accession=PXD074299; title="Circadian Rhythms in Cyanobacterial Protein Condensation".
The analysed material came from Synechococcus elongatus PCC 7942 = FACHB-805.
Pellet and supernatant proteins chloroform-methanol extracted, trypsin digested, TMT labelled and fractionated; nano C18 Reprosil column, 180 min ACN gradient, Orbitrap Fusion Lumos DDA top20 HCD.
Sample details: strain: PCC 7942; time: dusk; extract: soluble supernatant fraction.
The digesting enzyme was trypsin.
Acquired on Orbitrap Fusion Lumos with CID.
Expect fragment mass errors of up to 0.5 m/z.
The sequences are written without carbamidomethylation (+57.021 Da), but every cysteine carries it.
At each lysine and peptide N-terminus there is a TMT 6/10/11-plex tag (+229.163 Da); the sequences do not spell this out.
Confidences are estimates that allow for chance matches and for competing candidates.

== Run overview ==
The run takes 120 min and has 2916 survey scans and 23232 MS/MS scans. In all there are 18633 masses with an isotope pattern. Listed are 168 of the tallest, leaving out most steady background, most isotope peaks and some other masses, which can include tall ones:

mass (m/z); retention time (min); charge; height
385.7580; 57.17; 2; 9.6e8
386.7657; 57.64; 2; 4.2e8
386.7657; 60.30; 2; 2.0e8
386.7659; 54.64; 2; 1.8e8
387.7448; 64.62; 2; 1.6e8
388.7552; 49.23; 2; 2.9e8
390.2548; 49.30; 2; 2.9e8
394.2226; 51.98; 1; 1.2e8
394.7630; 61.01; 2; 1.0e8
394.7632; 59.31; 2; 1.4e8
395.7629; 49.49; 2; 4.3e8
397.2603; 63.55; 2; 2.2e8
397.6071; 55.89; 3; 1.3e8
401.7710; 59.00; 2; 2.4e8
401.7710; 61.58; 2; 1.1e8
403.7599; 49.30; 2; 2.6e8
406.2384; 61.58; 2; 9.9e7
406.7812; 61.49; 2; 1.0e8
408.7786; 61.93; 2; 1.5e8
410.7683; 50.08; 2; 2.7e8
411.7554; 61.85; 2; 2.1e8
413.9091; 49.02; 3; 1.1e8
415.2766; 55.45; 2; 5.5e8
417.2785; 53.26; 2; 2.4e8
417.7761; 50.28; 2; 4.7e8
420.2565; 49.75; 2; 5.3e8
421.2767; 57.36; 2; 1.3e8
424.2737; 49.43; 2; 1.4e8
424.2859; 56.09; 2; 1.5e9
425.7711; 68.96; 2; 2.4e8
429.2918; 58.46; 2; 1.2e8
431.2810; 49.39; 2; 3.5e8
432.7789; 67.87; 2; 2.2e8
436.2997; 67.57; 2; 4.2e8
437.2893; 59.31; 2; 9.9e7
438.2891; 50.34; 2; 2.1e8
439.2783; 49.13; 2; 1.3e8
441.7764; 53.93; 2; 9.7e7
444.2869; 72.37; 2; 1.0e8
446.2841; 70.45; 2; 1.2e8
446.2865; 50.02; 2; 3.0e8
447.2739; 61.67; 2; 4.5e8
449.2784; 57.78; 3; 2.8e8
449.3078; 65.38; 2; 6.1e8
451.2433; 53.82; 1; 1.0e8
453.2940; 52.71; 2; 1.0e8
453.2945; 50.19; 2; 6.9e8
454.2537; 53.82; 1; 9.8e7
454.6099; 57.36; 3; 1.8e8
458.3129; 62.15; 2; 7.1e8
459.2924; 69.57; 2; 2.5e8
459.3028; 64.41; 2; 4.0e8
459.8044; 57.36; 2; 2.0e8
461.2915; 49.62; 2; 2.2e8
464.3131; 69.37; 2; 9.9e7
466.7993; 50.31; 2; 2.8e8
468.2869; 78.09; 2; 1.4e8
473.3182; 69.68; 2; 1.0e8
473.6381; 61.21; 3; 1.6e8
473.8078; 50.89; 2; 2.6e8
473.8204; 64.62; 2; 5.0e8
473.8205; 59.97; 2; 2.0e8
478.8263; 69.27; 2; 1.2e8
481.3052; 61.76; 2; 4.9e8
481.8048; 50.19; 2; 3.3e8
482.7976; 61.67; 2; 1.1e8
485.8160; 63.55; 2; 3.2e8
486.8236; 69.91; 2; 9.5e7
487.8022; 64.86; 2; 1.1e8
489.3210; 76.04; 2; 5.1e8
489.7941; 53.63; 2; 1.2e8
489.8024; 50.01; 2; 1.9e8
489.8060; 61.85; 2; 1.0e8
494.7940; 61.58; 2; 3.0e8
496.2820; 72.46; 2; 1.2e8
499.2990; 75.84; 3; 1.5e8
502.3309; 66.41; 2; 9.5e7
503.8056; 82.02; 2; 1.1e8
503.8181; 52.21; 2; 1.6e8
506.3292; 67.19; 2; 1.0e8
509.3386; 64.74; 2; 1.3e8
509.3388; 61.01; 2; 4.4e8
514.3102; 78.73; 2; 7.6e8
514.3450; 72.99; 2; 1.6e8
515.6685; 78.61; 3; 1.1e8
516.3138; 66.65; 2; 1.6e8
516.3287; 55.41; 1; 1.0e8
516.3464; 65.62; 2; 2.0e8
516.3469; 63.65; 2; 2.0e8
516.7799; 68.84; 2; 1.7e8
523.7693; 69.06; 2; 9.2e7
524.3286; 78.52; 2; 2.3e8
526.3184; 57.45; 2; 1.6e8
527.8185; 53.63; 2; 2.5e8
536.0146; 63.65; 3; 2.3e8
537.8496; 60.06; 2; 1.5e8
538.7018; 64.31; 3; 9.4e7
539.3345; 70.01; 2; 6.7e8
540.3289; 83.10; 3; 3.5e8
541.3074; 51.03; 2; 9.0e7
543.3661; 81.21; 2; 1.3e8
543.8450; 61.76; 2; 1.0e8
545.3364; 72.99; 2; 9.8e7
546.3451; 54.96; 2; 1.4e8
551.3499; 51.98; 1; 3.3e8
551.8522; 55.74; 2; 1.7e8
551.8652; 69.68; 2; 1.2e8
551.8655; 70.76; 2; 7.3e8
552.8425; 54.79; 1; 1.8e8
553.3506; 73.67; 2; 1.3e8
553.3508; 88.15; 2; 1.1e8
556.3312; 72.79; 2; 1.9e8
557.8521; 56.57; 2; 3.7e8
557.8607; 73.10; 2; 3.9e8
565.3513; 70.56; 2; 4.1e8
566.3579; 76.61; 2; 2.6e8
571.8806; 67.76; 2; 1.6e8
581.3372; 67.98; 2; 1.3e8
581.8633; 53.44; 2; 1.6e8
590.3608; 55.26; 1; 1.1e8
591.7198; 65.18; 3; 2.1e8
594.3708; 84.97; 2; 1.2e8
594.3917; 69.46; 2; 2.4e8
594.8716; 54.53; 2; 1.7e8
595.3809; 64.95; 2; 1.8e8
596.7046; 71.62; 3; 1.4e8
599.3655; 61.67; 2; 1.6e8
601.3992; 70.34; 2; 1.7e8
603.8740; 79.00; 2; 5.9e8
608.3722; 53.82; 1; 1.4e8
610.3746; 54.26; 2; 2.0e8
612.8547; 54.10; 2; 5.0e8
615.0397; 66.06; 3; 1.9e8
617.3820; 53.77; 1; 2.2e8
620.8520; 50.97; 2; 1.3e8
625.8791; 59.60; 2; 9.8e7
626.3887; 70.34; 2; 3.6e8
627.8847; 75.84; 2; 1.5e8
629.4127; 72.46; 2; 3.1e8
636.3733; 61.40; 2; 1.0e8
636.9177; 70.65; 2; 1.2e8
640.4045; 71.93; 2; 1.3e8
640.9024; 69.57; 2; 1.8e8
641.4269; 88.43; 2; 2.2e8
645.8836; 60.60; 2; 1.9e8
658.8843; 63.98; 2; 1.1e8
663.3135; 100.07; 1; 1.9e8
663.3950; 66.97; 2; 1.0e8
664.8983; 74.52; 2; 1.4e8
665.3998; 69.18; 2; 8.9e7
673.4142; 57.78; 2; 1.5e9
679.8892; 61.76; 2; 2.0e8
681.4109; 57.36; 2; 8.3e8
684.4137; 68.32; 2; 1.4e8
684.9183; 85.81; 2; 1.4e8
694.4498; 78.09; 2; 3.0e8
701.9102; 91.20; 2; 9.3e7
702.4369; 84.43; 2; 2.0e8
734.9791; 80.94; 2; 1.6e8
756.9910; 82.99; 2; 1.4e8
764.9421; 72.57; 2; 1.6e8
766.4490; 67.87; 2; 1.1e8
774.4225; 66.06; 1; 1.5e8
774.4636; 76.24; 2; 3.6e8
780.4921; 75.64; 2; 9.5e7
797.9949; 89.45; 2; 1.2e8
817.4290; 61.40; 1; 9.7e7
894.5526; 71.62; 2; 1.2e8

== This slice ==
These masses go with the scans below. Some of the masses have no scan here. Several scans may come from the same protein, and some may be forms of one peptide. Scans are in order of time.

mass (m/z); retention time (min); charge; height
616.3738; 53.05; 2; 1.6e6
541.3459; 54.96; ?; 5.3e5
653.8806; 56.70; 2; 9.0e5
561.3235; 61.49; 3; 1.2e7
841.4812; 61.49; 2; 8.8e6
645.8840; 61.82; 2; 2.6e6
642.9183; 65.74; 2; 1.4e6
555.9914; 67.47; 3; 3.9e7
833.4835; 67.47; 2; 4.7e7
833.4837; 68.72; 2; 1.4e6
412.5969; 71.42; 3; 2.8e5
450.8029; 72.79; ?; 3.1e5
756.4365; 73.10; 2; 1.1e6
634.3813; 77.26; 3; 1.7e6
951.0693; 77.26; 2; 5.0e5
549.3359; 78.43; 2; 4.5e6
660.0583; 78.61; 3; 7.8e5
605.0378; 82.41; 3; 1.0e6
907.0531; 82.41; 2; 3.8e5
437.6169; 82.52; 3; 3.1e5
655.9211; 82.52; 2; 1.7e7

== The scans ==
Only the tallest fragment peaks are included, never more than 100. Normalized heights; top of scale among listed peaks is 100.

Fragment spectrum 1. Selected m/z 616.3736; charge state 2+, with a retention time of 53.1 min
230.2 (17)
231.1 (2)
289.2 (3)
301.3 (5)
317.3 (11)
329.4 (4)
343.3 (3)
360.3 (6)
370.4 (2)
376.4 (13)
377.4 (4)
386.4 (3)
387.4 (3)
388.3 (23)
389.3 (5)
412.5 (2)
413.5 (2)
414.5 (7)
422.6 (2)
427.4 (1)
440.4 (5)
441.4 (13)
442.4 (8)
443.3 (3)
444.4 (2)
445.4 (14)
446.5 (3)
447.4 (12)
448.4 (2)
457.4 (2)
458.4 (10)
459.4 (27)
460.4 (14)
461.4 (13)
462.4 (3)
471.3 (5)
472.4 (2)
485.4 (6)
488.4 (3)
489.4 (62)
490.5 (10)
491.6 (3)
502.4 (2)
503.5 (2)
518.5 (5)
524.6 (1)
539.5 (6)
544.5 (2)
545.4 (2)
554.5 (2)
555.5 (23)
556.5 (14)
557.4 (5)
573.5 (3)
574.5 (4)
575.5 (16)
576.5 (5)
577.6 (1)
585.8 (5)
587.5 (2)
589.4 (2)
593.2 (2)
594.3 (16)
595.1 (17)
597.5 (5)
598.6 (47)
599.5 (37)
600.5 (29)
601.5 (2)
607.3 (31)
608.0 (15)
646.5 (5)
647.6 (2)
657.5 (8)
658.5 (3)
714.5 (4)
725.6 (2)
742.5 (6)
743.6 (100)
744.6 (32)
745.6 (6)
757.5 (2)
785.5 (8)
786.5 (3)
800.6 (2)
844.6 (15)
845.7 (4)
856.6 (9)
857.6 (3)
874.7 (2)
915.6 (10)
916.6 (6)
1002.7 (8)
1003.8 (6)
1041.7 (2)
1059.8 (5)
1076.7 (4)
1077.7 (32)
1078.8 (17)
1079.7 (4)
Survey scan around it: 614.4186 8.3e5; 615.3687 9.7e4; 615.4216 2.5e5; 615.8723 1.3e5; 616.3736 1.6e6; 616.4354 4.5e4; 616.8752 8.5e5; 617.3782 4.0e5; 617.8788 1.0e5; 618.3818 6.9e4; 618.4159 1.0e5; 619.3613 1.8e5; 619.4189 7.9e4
Peaks accounted for: y1 +K (376.4) | y2 +A (447.4) | y3 +A (518.5) | y4 +G (575.5) | y5 +A (646.5) | y6 +P (743.6) | y7 +T (844.6) | y8 +A (915.6) | y8^2 (458.4) | b1 +S (317.3) | b2 +A (388.3) | b3 +T (489.4) | b5 +PA (657.5) | b6 +G (714.5) | b7 +A (785.5) | b8 +A (856.6) | b3-18 (471.3) | a1 (289.2) | a2 (360.3) | a7 (757.5) | parent-18^2 (607.3) | y1 M+1 (377.4) | b2 M+1 (389.3) | y2 M+1 (448.4) | b3-18 M+1 (472.4) | b3 M+1 (490.5) | y4 M+1 (576.5) | y5 M+1 (647.6) | b5 M+1 (658.5) | y6 M+1 (744.6) | b7 M+1 (786.5) | y7 M+1 (845.7) | b8 M+1 (857.6) | y8 M+1 (916.6)
Sequences that fit:
1. SATPAGAAK (prob. 99%)
Protein: IMP dehydrogenase related 2 (Synpcc7942_1831, Q31M58)

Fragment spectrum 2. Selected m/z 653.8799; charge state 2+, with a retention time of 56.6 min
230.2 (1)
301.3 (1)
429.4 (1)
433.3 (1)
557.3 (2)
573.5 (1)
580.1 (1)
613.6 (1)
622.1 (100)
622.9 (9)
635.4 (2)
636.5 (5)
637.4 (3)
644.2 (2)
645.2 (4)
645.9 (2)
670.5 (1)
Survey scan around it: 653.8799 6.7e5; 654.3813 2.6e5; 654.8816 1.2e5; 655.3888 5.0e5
Peaks accounted for: y2 +GK (433.3) | b1 +A (301.3) | b2 +Q (429.4) | b3 +Q (557.3) | b4 +L (670.5)
Sequences that fit:
1. AQQLGM[+15.9949]GK (prob. 90%)
Protein: IMP dehydrogenase related 2 (Synpcc7942_1831, Q31M58)

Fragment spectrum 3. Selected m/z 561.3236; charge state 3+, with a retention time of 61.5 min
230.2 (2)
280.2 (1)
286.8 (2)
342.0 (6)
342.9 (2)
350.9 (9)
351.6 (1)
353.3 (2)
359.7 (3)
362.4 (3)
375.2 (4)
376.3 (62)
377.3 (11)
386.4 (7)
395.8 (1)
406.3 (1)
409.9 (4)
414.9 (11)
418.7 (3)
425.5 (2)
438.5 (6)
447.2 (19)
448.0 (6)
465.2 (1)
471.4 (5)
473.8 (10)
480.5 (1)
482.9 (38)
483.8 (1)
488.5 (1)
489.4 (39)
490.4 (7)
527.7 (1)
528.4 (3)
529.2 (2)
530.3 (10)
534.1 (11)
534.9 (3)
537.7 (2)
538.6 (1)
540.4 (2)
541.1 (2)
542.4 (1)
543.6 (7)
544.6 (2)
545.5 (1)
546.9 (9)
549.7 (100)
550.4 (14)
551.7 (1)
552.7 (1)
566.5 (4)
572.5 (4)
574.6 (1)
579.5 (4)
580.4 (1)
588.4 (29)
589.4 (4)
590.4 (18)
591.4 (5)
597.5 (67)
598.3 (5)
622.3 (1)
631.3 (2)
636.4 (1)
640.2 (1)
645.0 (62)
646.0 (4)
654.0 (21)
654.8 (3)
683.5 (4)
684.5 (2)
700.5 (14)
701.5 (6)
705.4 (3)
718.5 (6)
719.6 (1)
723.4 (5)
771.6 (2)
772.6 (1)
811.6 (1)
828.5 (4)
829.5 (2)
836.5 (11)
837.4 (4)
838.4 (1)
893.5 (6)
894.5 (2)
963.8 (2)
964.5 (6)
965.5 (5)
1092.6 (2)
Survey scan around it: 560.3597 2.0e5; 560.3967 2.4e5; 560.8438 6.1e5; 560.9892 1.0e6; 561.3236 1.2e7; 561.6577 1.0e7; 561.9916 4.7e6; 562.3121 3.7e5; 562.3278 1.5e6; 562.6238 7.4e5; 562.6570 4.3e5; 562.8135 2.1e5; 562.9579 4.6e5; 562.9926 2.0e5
Peaks accounted for: y1 +K (376.3) | y2 +L (489.4) | y3 +T (590.4) | y4 +Q (718.5) | b5 (723.4) | b6 +L (836.5) | b6^2 (418.7) | b7 +G (893.5) | b7^2 (447.2) | b8 +A (964.5) | b8^2 (482.9) | b9^2 +Q (546.9) | b10^2 +T (597.5) | b11^2 +L (654.0) | y3-18 (572.5) | y4-18 (700.5) | y6-18^2 (414.9) | y9-18^2 (550.4) | b5-18 (705.4) | b8-18^2 (473.8) | b10-18^2 (588.4) | b11-18^2 (645.0) | y1 M+1 (377.3) | y2 M+1 (490.4) | y3 M+1 (591.4) | y4 M+1 (719.6) | b6 M+1 (837.4) | b7 M+1 (894.5) | b8 M+1 (965.5)
Sequences that fit:
1. TSM[+15.9949]GTLGAQTLK (prob. 99%)
Protein: IMP dehydrogenase related 2 (Synpcc7942_1831, Q31M58)

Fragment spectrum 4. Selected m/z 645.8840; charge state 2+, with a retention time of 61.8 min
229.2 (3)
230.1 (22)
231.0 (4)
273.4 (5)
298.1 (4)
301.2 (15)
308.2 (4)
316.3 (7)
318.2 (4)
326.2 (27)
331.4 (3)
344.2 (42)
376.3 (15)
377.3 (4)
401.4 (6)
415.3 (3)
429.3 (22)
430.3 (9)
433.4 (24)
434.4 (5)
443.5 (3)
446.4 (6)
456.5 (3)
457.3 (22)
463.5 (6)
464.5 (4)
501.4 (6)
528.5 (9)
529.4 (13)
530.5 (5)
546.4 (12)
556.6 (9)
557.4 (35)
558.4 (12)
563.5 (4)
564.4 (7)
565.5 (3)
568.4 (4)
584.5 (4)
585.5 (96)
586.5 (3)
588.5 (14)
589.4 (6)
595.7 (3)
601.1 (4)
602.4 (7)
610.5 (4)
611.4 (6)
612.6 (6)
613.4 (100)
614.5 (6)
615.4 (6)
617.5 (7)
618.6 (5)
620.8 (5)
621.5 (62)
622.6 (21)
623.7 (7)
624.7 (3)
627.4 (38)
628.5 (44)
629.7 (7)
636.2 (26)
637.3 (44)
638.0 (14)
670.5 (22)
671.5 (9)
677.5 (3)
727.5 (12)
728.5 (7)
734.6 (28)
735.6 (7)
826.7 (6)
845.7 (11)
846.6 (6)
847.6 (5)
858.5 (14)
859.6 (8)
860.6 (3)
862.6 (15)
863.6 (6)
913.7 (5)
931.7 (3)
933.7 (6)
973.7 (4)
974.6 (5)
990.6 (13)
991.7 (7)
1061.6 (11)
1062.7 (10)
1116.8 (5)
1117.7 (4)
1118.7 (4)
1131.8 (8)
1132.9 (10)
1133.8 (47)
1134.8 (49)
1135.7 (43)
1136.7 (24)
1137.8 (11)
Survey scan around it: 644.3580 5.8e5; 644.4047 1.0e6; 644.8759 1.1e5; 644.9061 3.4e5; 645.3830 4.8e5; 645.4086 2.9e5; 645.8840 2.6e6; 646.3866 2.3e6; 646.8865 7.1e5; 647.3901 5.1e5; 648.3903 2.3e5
Compared with scan 2, this peptide measures about 15.99 Da lighter. Recurring here: that scan's b1, b2, b3, b4 and y2.
Peaks accounted for: y1 +K (376.3) | y2 +G (433.4) | y3 +M (564.4) | y4 +G (621.5) | y5 +L (734.6) | y6 +Q (862.6) | y7 +Q (990.6) | b1 +A (301.2) | b2 +Q (429.3) | b3 +Q (557.4) | b4 +L (670.5) | b5 +G (727.5) | b6 +M (858.5) | y2-18 (415.3) | y3-18 (546.4) | y7-17 (973.7) | a1 (273.4) | a2 (401.4) | a3 (529.4) | parent-18^2 (637.3) | y1 M+1 (377.3) | y2 M+1 (434.4) | b3 M+1 (558.4) | y3 M+1 (565.5) | y4 M+1 (622.6) | b4 M+1 (671.5) | b5 M+1 (728.5) | y5 M+1 (735.6) | b6 M+1 (859.6) | y6 M+1 (863.6) | y7 M+1 (991.7)
Sequences that fit:
1. AQQLGMGK (prob. 99%)
Protein: IMP dehydrogenase related 2 (Synpcc7942_1831, Q31M58)

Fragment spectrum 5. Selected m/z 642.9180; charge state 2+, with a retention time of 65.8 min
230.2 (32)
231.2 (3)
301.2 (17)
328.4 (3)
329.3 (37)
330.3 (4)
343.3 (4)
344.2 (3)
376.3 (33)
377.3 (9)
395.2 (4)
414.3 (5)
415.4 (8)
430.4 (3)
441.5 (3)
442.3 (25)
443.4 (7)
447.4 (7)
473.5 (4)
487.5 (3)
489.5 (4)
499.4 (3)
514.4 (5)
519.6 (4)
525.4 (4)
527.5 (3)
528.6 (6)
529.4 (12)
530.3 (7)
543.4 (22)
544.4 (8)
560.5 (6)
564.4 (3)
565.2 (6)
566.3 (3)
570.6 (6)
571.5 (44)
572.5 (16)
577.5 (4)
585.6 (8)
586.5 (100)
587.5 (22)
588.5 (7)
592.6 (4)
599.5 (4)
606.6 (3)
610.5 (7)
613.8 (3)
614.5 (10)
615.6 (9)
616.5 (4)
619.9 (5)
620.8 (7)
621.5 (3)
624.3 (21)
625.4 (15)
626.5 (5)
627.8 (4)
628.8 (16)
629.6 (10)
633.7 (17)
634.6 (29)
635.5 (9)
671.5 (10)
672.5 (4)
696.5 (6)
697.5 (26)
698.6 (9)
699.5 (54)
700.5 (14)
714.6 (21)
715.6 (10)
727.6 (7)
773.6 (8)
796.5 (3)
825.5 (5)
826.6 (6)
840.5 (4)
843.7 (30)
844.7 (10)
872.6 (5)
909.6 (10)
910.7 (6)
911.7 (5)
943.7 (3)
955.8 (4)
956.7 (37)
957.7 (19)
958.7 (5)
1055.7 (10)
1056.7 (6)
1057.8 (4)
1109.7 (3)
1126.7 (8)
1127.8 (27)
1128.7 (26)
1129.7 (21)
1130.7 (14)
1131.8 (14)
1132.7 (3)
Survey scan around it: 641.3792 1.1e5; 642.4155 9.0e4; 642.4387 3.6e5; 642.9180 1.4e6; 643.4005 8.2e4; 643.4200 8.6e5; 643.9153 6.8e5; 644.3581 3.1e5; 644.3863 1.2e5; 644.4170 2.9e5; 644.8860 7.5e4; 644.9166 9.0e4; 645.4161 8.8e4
Peaks accounted for: y1 +K (376.3) | y2 +L (489.5) | y3 +P (586.5) | y4 +Q (714.6) | y5 +E (843.7) | y6 +I (956.7) | b1 +V (329.3) | b2 +I (442.3) | b3 +E (571.5) | b4 +Q (699.5) | b5 +P (796.5) | b6 +L (909.6) | y4-17 (697.5) | y5-18 (825.5) | y5-17 (826.6) | a1 (301.2) | a2 (414.3) | a3 (543.4) | a4 (671.5) | y1 M+1 (377.3) | b2 M+1 (443.4) | b3 M+1 (572.5) | y3 M+1 (587.5) | y4-17 M+1 (698.6) | b4 M+1 (700.5) | y4 M+1 (715.6) | y5 M+1 (844.7) | b6 M+1 (910.7) | y6 M+1 (957.7)
Sequences that fit:
1. VIEQPLK (prob. 99%)
Protein: Metal dependent phosphohydrolase (Synpcc7942_2329, Q31KR0)

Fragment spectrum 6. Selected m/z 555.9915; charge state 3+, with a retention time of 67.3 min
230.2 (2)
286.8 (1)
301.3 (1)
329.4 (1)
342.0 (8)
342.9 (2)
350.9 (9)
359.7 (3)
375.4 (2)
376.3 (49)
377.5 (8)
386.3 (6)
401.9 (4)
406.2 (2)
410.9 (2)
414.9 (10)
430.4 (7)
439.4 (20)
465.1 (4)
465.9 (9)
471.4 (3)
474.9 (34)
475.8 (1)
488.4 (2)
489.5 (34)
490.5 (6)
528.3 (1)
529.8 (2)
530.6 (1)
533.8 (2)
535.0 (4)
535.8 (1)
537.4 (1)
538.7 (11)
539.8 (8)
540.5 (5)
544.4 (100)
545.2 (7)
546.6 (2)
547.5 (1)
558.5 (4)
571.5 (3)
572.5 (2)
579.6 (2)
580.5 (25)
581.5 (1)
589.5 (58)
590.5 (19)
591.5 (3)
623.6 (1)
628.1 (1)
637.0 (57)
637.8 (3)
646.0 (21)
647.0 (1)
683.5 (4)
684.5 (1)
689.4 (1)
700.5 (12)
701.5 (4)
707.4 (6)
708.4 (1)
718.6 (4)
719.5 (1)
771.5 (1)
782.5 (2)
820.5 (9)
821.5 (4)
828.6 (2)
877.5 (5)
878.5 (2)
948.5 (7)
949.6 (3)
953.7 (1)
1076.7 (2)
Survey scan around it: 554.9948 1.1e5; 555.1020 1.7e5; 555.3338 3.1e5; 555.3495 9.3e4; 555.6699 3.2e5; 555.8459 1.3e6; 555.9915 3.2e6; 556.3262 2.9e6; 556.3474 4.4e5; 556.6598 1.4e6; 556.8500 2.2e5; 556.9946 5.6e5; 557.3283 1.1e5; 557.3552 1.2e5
Against scan 3, this peptide measures about 16.00 Da lighter. Shared peaks include scan 3's y1, y2, y3 and y4. Shifted by that mass, divided by the ion's charge: scan 3's b5 to 707.4, b6 to 820.5, b7 to 877.5, b7^2 to 439.4, b8 to 948.5.
Peaks accounted for: y1 +K (376.3) | y2 +L (489.5) | y3 +T (590.5) | y4 +Q (718.6) | b5 (707.4) | b6 +L (820.5) | b7 +G (877.5) | b7^2 (439.4) | b8 +A (948.5) | b8^2 (474.9) | b9^2 +Q (538.7) | b10^2 +T (589.5) | b11^2 +L (646.0) | y4-18 (700.5) | y6-18 (828.6) | y6-18^2 (414.9) | b6-18^2 (401.9) | b7-18^2 (430.4) | b8-18^2 (465.9) | b10-18^2 (580.5) | b11-18^2 (637.0) | y1 M+1 (377.5) | y2 M+1 (490.5) | y3 M+1 (591.5) | b5 M+1 (708.4) | y4 M+1 (719.5) | b6 M+1 (821.5) | b7 M+1 (878.5) | b8 M+1 (949.6)
Sequences that fit:
1. TSMGTLGAQTLK (prob. 99%)
Protein: IMP dehydrogenase related 2 (Synpcc7942_1831, Q31M58)

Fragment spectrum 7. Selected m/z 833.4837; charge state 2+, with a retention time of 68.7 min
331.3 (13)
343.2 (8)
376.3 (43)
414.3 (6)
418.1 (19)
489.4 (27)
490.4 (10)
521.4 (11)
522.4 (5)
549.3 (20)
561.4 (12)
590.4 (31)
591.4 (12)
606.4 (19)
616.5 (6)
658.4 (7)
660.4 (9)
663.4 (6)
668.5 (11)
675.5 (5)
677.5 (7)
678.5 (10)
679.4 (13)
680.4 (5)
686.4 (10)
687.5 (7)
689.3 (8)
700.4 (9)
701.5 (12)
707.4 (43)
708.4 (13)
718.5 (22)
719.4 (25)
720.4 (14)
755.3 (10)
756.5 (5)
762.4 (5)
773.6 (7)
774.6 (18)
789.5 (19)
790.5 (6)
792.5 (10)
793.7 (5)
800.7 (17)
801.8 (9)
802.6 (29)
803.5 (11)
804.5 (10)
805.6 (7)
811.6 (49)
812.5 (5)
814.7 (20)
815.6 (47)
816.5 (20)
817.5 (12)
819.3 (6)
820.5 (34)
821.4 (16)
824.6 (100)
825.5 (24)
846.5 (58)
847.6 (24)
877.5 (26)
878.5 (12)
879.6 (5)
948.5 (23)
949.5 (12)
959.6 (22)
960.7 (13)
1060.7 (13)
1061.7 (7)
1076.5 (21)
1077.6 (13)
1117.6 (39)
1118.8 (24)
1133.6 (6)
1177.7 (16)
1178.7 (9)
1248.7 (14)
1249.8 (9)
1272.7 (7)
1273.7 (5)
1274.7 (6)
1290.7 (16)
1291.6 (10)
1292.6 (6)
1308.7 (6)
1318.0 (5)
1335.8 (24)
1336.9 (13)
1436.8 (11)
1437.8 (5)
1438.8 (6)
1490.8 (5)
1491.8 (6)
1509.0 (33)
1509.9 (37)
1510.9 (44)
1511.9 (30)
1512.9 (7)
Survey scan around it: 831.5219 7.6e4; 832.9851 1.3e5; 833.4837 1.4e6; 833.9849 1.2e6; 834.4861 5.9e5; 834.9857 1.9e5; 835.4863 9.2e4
The same neutral mass as scan 6, in a different charge state. The peaks in common include scan 6's b5, b6, b7, b8, y1, y2, y3 and y4.
Peaks accounted for: y1 +K (376.3) | y2 +L (489.4) | y3 +T (590.4) | y4 +Q (718.5) | y5 +A (789.5) | y6 +G (846.5) | y7 +L (959.6) | y8 +T (1060.7) | y9 +G (1117.6) | y10 +M (1248.7) | y11 +S (1335.8) | y11^2 (668.5) | b1 +T (331.3) | b2 +S (418.1) | b3 +M (549.3) | b4 +G (606.4) | b5 +T (707.4) | b6 +L (820.5) | b7 +G (877.5) | b8 +A (948.5) | b9 +Q (1076.5) | b10 +T (1177.7) | b11 +L (1290.7) | y4-18 (700.4) | b5-18 (689.3) | b11-18 (1272.7) | a3 (521.4) | a5 (679.4) | a6 (792.5) | parent-18^2 (824.6) | y2 M+1 (490.4) | y3 M+1 (591.4) | b5 M+1 (708.4) | y5 M+1 (790.5) | b6 M+1 (821.4) | y6 M+1 (847.6) | b7 M+1 (878.5) | b8 M+1 (949.5) | y7 M+1 (960.7) | y8 M+1 (1061.7) | b9 M+1 (1077.6) | y9 M+1 (1118.8) | b10 M+1 (1178.7) | y10 M+1 (1249.8) | b11 M+1 (1291.6) | y11 M+1 (1336.9)
Sequences that fit:
1. TSMGTLGAQTLK (prob. 99%)
Protein: IMP dehydrogenase related 2 (Synpcc7942_1831, Q31M58)

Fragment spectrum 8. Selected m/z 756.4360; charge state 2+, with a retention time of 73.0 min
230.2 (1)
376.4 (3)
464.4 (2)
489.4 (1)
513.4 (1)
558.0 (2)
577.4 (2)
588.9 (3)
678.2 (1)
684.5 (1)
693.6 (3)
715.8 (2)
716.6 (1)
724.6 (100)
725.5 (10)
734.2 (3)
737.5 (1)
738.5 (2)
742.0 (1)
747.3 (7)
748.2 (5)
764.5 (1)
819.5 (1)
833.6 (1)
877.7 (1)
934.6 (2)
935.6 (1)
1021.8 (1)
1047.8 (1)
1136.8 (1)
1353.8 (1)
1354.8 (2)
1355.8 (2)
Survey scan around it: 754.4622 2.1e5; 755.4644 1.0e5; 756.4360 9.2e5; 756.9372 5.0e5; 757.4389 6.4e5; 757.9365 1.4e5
Peaks accounted for: y1 +K (376.4) | y2 +I (489.4) | y4 +GF (693.6) | b6 (819.5)
Sequences that fit:
1. NM[+15.9949]GSLAGFIK (prob. 90%)
Protein: Signal recognition particle protein (ffh, Q55311)

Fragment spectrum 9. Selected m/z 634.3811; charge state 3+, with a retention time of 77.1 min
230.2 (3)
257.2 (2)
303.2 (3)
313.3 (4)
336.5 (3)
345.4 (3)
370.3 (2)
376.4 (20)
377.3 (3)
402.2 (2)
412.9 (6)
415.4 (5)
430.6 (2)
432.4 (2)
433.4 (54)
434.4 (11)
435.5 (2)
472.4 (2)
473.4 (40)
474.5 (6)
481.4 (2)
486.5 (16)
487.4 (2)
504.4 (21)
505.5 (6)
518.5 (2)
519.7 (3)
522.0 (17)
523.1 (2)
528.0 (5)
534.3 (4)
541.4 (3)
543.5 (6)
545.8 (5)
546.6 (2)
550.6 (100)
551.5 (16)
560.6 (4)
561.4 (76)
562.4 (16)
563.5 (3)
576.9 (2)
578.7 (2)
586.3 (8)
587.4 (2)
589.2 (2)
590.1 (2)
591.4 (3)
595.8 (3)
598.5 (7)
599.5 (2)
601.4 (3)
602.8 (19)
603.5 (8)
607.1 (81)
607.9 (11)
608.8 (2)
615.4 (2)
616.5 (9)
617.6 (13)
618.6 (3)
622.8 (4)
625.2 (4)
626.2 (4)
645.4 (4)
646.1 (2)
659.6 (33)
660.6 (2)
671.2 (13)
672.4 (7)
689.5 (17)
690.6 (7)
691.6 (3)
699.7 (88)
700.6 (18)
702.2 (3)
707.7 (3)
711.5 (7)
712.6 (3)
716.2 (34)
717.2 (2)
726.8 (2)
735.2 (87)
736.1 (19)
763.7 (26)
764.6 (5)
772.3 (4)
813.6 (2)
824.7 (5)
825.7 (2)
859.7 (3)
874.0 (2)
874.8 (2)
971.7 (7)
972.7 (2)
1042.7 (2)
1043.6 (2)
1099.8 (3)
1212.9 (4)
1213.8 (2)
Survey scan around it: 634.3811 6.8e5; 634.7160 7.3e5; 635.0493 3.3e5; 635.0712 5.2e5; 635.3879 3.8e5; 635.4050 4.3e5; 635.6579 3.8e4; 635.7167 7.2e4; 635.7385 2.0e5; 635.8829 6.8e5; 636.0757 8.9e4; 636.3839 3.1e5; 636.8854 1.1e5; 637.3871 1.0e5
Peaks accounted for: y1 +K (376.4) | y2 +G (433.4) | y3 +A (504.4) | y4 +G (561.4) | y5 +Q (689.5) | y7 +GL (859.7) | b4 (598.5) | b5 +I (711.5) | b6 +L (824.7) | b7 +M[+15.9949] (971.7) | b7^2 (486.5) | b8 +A (1042.7) | b8^2 (522.0) | b9 +G (1099.8) | b9^2 (550.6) | b10 +L (1212.9) | b10^2 (607.1) | b11^2 +Q (671.2) | b12^2 +G (699.7) | b13^2 +A (735.2) | b14^2 +G (763.7) | y2-18 (415.4) | y4-18 (543.5) | y1 M+1 (377.3) | y2 M+1 (434.4) | y3 M+1 (505.5) | y4 M+1 (562.4) | b4 M+1 (599.5) | y5 M+1 (690.6) | b5 M+1 (712.6) | b6 M+1 (825.7) | b7 M+1 (972.7) | b10 M+1 (1213.8)
Sequences that fit:
1. APTVILM[+15.9949]AGLQGAGK (prob. 99%)
Protein: Signal recognition particle protein (ffh, Q55311)

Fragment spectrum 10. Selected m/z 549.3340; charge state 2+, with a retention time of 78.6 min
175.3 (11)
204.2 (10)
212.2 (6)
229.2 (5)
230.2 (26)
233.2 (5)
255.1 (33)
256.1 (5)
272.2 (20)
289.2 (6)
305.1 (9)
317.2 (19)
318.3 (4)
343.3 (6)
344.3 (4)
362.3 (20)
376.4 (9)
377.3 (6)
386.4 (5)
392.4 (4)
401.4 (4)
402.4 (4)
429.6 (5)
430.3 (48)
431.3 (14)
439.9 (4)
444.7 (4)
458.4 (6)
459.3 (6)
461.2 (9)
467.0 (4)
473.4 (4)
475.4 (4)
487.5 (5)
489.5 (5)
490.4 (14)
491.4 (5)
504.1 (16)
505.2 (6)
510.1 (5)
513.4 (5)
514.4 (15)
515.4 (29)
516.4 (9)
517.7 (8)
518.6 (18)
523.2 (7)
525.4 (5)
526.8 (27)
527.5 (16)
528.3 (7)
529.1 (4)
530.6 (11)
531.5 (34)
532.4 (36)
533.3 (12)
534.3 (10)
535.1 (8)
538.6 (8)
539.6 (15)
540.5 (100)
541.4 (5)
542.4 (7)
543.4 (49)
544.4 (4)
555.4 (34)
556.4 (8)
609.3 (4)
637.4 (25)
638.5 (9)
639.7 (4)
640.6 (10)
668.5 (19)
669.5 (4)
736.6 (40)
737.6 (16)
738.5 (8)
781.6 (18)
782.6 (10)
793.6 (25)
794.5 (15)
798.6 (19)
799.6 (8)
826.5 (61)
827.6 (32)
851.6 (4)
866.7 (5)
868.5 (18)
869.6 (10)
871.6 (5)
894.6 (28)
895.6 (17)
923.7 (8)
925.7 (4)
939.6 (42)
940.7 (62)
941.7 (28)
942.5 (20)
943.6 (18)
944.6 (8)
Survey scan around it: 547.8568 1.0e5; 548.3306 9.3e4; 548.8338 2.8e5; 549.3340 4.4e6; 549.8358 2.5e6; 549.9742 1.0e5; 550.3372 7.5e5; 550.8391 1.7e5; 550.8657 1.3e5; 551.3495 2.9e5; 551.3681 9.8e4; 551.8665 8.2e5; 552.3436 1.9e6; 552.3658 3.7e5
Peaks accounted for: y1 +R (175.3) | y2 +P (272.2) | y3 +W (458.4) | y4 +P (555.4) | y5 +L (668.5) | y6 +L (781.6) | b1 +S (317.2) | b2 +L (430.3) | b3 +L (543.4) | b4 +P (640.6) | b5 +W (826.5) | b6 +P (923.7) | y2-17 (255.1) | b3-18 (525.4) | a1 (289.2) | a2 (402.4) | a3 (515.4) | parent-18^2 (540.5) | b2 M+1 (431.3) | b3 M+1 (544.4) | y4 M+1 (556.4) | y5 M+1 (669.5) | y6 M+1 (782.6) | b5 M+1 (827.6)
Sequences that fit:
1. SLLPWPR (prob. 90%)
Protein: Nitrogen assimilation regulatory protein (Synpcc7942_1527, Q31N12)

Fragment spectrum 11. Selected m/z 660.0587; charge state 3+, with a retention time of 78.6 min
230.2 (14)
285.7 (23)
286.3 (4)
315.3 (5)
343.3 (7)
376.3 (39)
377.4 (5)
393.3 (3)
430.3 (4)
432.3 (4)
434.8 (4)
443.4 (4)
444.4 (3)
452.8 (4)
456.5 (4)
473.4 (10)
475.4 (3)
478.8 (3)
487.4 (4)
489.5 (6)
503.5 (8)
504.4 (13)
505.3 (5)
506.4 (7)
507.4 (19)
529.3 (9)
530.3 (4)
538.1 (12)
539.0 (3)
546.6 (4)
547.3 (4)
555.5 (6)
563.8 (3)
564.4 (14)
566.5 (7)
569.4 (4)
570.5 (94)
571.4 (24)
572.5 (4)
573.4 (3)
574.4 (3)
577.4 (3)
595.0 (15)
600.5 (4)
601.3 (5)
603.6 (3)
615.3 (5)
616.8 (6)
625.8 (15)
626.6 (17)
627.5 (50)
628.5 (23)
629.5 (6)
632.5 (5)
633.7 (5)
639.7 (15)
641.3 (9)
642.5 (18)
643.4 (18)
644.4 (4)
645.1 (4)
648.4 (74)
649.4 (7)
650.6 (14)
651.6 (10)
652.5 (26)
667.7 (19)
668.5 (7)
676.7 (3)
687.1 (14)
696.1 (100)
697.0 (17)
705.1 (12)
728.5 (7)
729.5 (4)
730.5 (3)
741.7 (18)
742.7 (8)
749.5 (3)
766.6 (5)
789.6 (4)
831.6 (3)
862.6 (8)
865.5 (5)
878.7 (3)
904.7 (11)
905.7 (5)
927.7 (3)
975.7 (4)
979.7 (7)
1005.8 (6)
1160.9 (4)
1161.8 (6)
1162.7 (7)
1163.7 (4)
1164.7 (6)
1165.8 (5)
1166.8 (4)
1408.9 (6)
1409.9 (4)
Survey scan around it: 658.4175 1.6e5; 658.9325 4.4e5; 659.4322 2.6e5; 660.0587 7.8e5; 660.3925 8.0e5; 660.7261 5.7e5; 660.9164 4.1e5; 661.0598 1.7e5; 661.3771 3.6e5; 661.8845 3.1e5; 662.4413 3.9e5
Peaks accounted for: y1 +K (376.3) | y2 +P (473.4) | y3 +P (570.5) | y3^2 (285.7) | y4 +G (627.5) | y5 +T (728.5) | b1 +L (343.3) | b5 (741.7) | b6 +Y (904.7) | b7 +T (1005.8) | b7^2 (503.5) | b10^2 +SGT (625.8) | b12 +TG (1408.9) | b12^2 (705.1) | b12-18^2 (696.1) | a1 (315.3) | y9^2 or b8-18^2 (538.1) | b11-18^2 or y11-17^2 (667.7) | y1 M+1 (377.4) | y3 M+1 (571.4) | y5 M+1 (729.5) | b5 M+1 (742.7) | b6 M+1 (905.7) | b12 M+1 (1409.9)
Sequences that fit:
1. LATLIYTSGTTGPPK (prob. 99%)
Protein: Long-chain-fatty-acid CoA ligase (Synpcc7942_0918, Q31PS1)

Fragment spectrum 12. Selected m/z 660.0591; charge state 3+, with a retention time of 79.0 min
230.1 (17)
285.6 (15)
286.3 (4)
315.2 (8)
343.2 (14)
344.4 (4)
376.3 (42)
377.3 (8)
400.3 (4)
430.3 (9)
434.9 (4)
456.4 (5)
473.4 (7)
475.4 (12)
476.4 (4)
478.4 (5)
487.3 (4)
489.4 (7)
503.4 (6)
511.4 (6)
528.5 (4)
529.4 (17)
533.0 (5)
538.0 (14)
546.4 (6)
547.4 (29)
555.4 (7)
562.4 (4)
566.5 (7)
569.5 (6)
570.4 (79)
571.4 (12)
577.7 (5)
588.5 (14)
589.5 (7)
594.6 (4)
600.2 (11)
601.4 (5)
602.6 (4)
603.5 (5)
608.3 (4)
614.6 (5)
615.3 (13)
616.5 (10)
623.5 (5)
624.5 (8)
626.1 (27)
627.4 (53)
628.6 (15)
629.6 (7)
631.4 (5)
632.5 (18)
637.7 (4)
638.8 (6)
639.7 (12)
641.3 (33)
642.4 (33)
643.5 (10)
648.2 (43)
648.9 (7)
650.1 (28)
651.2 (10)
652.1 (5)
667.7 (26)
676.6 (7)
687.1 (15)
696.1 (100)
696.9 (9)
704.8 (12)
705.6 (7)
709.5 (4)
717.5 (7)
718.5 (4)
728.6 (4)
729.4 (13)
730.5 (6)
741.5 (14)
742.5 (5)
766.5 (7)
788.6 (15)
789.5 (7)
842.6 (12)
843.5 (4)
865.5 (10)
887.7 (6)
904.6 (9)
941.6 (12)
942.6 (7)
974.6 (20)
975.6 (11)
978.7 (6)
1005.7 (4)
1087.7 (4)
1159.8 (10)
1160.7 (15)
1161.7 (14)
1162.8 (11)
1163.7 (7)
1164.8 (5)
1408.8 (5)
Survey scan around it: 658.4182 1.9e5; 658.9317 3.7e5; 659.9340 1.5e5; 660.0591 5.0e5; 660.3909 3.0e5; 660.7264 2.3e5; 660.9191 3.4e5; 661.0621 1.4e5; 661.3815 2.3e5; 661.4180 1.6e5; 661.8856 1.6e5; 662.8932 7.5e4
Same precursor as scan 11 and at about the same time. The peaks in common include scan 11's b12, b12^2, y1, y2, y3, y3^2, y4 and y5.
Peaks accounted for: y1 +K (376.3) | y2 +P (473.4) | y3 +P (570.4) | y3^2 (285.6) | y4 +G (627.4) | y5 +T (728.6) | b1 +L (343.2) | b5 (741.5) | b6 +Y (904.6) | b7 +T (1005.7) | b7^2 (503.4) | b10^2 +SGT (626.1) | b12 +TG (1408.8) | b12^2 (704.8) | b12-18^2 (696.1) | a1 (315.2) | y9^2 or b8-18^2 (538.0) | y1 M+1 (377.3) | y3 M+1 (571.4) | y4 M+1 (628.6) | b5 M+1 (742.5)
Sequences that fit:
1. LATLIYTSGTTGPPK (prob. 99%)
Protein: Long-chain-fatty-acid CoA ligase (Synpcc7942_0918, Q31PS1)

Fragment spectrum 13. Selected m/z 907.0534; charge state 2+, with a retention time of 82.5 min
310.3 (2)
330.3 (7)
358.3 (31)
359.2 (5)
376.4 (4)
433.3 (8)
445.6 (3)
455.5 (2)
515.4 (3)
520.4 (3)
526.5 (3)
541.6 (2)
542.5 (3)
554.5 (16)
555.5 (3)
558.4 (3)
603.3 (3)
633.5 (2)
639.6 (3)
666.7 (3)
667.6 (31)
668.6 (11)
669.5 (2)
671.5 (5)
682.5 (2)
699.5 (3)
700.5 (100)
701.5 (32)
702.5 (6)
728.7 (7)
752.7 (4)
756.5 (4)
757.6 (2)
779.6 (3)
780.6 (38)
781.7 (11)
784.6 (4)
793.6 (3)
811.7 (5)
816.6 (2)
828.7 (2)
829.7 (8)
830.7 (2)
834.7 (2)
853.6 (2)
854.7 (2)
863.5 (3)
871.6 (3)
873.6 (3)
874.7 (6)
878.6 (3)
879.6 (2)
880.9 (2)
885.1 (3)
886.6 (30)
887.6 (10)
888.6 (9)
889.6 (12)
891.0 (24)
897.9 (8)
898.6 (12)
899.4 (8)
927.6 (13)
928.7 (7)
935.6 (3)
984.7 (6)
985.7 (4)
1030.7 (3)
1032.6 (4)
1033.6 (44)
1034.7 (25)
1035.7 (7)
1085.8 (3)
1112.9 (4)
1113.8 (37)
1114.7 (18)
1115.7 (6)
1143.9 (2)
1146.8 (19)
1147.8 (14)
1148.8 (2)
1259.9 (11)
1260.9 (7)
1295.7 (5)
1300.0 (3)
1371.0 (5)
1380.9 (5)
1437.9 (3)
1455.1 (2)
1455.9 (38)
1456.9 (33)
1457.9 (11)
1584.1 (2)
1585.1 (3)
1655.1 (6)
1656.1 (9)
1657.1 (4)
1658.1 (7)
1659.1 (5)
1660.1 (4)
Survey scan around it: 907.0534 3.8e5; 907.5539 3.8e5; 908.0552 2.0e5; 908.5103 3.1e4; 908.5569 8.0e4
Peaks accounted for: y1 +K (376.4) | y2 +G (433.3) | y4 +GL (603.3) | y5 +P (700.5) | y6 +E (829.7) | y7 +G (886.6) | y8 +F (1033.6) | y9 +I (1146.8) | y10 +L (1259.9) | y12 +PV (1455.9) | b1 +Q (358.3) | b2 +P (455.5) | b3 +V (554.5) | b4 +L (667.6) | b5 +I (780.6) | b6 +F (927.6) | b7 +G (984.7) | b8 +E (1113.8) | b11 +PGL (1380.9) | y5-18 (682.5) | y6-18 (811.7) | a1 (330.3) | a3 (526.5) | a4 (639.6) | a5 (752.7) | a8 (1085.8) | b3 M+1 (555.5) | b4 M+1 (668.6) | y5 M+1 (701.5) | b5 M+1 (781.7) | y6 M+1 (830.7) | y7 M+1 (887.6) | b6 M+1 (928.7) | b7 M+1 (985.7) | y8 M+1 (1034.7) | b8 M+1 (1114.7) | y9 M+1 (1147.8) | y10 M+1 (1260.9) | y12 M+1 (1456.9)
Sequences that fit:
1. QPVLIFGEPGLGK (prob. 99%)
Protein: Nitrogen assimilation regulatory protein (Synpcc7942_1527, Q31N12)

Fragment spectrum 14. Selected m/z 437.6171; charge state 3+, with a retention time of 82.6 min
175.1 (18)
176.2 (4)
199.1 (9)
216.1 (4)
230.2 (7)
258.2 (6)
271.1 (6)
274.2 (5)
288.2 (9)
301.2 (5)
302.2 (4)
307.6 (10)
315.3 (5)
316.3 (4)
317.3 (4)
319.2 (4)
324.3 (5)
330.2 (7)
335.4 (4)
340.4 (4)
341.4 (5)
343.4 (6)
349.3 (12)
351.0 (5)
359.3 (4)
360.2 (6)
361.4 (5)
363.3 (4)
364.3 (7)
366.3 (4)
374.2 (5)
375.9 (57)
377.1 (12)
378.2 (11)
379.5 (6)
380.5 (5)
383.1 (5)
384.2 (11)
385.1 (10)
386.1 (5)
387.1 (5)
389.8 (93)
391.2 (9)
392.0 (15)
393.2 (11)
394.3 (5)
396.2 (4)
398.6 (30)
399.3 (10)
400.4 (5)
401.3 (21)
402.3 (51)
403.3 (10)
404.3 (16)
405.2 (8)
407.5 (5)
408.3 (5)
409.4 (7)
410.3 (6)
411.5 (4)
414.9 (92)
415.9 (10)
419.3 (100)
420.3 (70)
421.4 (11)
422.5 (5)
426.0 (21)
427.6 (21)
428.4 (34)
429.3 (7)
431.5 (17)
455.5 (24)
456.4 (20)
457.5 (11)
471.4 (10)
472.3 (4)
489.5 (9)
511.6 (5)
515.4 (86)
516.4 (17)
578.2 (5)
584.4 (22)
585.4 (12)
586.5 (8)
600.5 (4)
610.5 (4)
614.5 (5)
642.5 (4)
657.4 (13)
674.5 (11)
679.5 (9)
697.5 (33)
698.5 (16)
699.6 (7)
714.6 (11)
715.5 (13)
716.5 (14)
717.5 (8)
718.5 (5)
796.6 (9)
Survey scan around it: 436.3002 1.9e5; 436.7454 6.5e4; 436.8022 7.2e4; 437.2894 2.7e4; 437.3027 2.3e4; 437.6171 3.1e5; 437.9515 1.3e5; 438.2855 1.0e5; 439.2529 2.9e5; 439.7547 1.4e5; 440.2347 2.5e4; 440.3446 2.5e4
Peaks accounted for: y1 +R (175.1) | y2 +L (288.2) | y3 +N (402.3) | y4 +L (515.4) | y5 +V (614.5) | b1 +L (343.4) | b4 +LPG (610.5) | b5 +S (697.5) | b5^2 (349.3) | b6 +V (796.6) | b6^2 (398.6) | b7^2 +L (455.5) | b5-18 (679.5) | b6-18^2 (389.8) | a2 or y8^2 (428.4) | y3 M+1 (403.3) | y4 M+1 (516.4) | b5 M+1 (698.5)
Sequences that fit:
1. LLPGSVLNLR (prob. 99%)
Protein: Nitrogen assimilation regulatory protein (Synpcc7942_1527, Q31N12)

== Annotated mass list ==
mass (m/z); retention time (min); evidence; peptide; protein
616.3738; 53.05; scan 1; SATPAGAAK; IMP dehydrogenase related 2 (Q31M58)
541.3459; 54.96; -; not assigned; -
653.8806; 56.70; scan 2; AQQLGM[+15.9949]GK; IMP dehydrogenase related 2 (Q31M58)
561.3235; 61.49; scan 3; TSM[+15.9949]GTLGAQTLK; IMP dehydrogenase related 2 (Q31M58)
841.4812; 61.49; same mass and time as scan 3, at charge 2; TSM[+15.9949]GTLGAQTLK; IMP dehydrogenase related 2 (Q31M58)
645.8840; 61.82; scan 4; AQQLGMGK; IMP dehydrogenase related 2 (Q31M58)
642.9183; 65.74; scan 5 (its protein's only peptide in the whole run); VIEQPLK; Metal dependent phosphohydrolase (Q31KR0) (rests on one peptide)
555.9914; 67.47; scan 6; TSMGTLGAQTLK; IMP dehydrogenase related 2 (Q31M58)
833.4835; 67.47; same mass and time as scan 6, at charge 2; TSMGTLGAQTLK; IMP dehydrogenase related 2 (Q31M58)
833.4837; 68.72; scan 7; TSMGTLGAQTLK; IMP dehydrogenase related 2 (Q31M58)
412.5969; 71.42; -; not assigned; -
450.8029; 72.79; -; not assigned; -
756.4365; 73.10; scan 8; NM[+15.9949]GSLAGFIK; ffh
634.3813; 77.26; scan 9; APTVILM[+15.9949]AGLQGAGK; ffh
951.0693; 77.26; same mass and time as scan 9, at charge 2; APTVILM[+15.9949]AGLQGAGK; ffh
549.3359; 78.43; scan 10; SLLPWPR; Nitrogen assimilation regulatory protein (Q31N12)
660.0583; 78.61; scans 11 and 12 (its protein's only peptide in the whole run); LATLIYTSGTTGPPK; Long-chain-fatty-acid CoA ligase (Q31PS1) (rests on one peptide)
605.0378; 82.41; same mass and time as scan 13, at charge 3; QPVLIFGEPGLGK; Nitrogen assimilation regulatory protein (Q31N12)
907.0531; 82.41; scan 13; QPVLIFGEPGLGK; Nitrogen assimilation regulatory protein (Q31N12)
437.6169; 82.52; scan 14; LLPGSVLNLR; Nitrogen assimilation regulatory protein (Q31N12)
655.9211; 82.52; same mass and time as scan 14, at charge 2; LLPGSVLNLR; Nitrogen assimilation regulatory protein (Q31N12)

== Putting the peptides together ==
- Scans 1, 2, 3, 4, 6 and 7: 3 peptides of IMP dehydrogenase related 2 (Synpcc7942_1831, Q31M58). These scans cover residues 136-144, 346-357 and 380-387 of its 387 residues.
- Scans 8 and 9: 2 peptides of Signal recognition particle protein (ffh, Q55311). These scans cover residues 99-113 and 341-350 of its 485 residues.
- Scans 10, 13 and 14: 3 peptides of Nitrogen assimilation regulatory protein (Synpcc7942_1527, Q31N12). These scans cover residues 73-82, 185-197 and 498-504 of its 838 residues.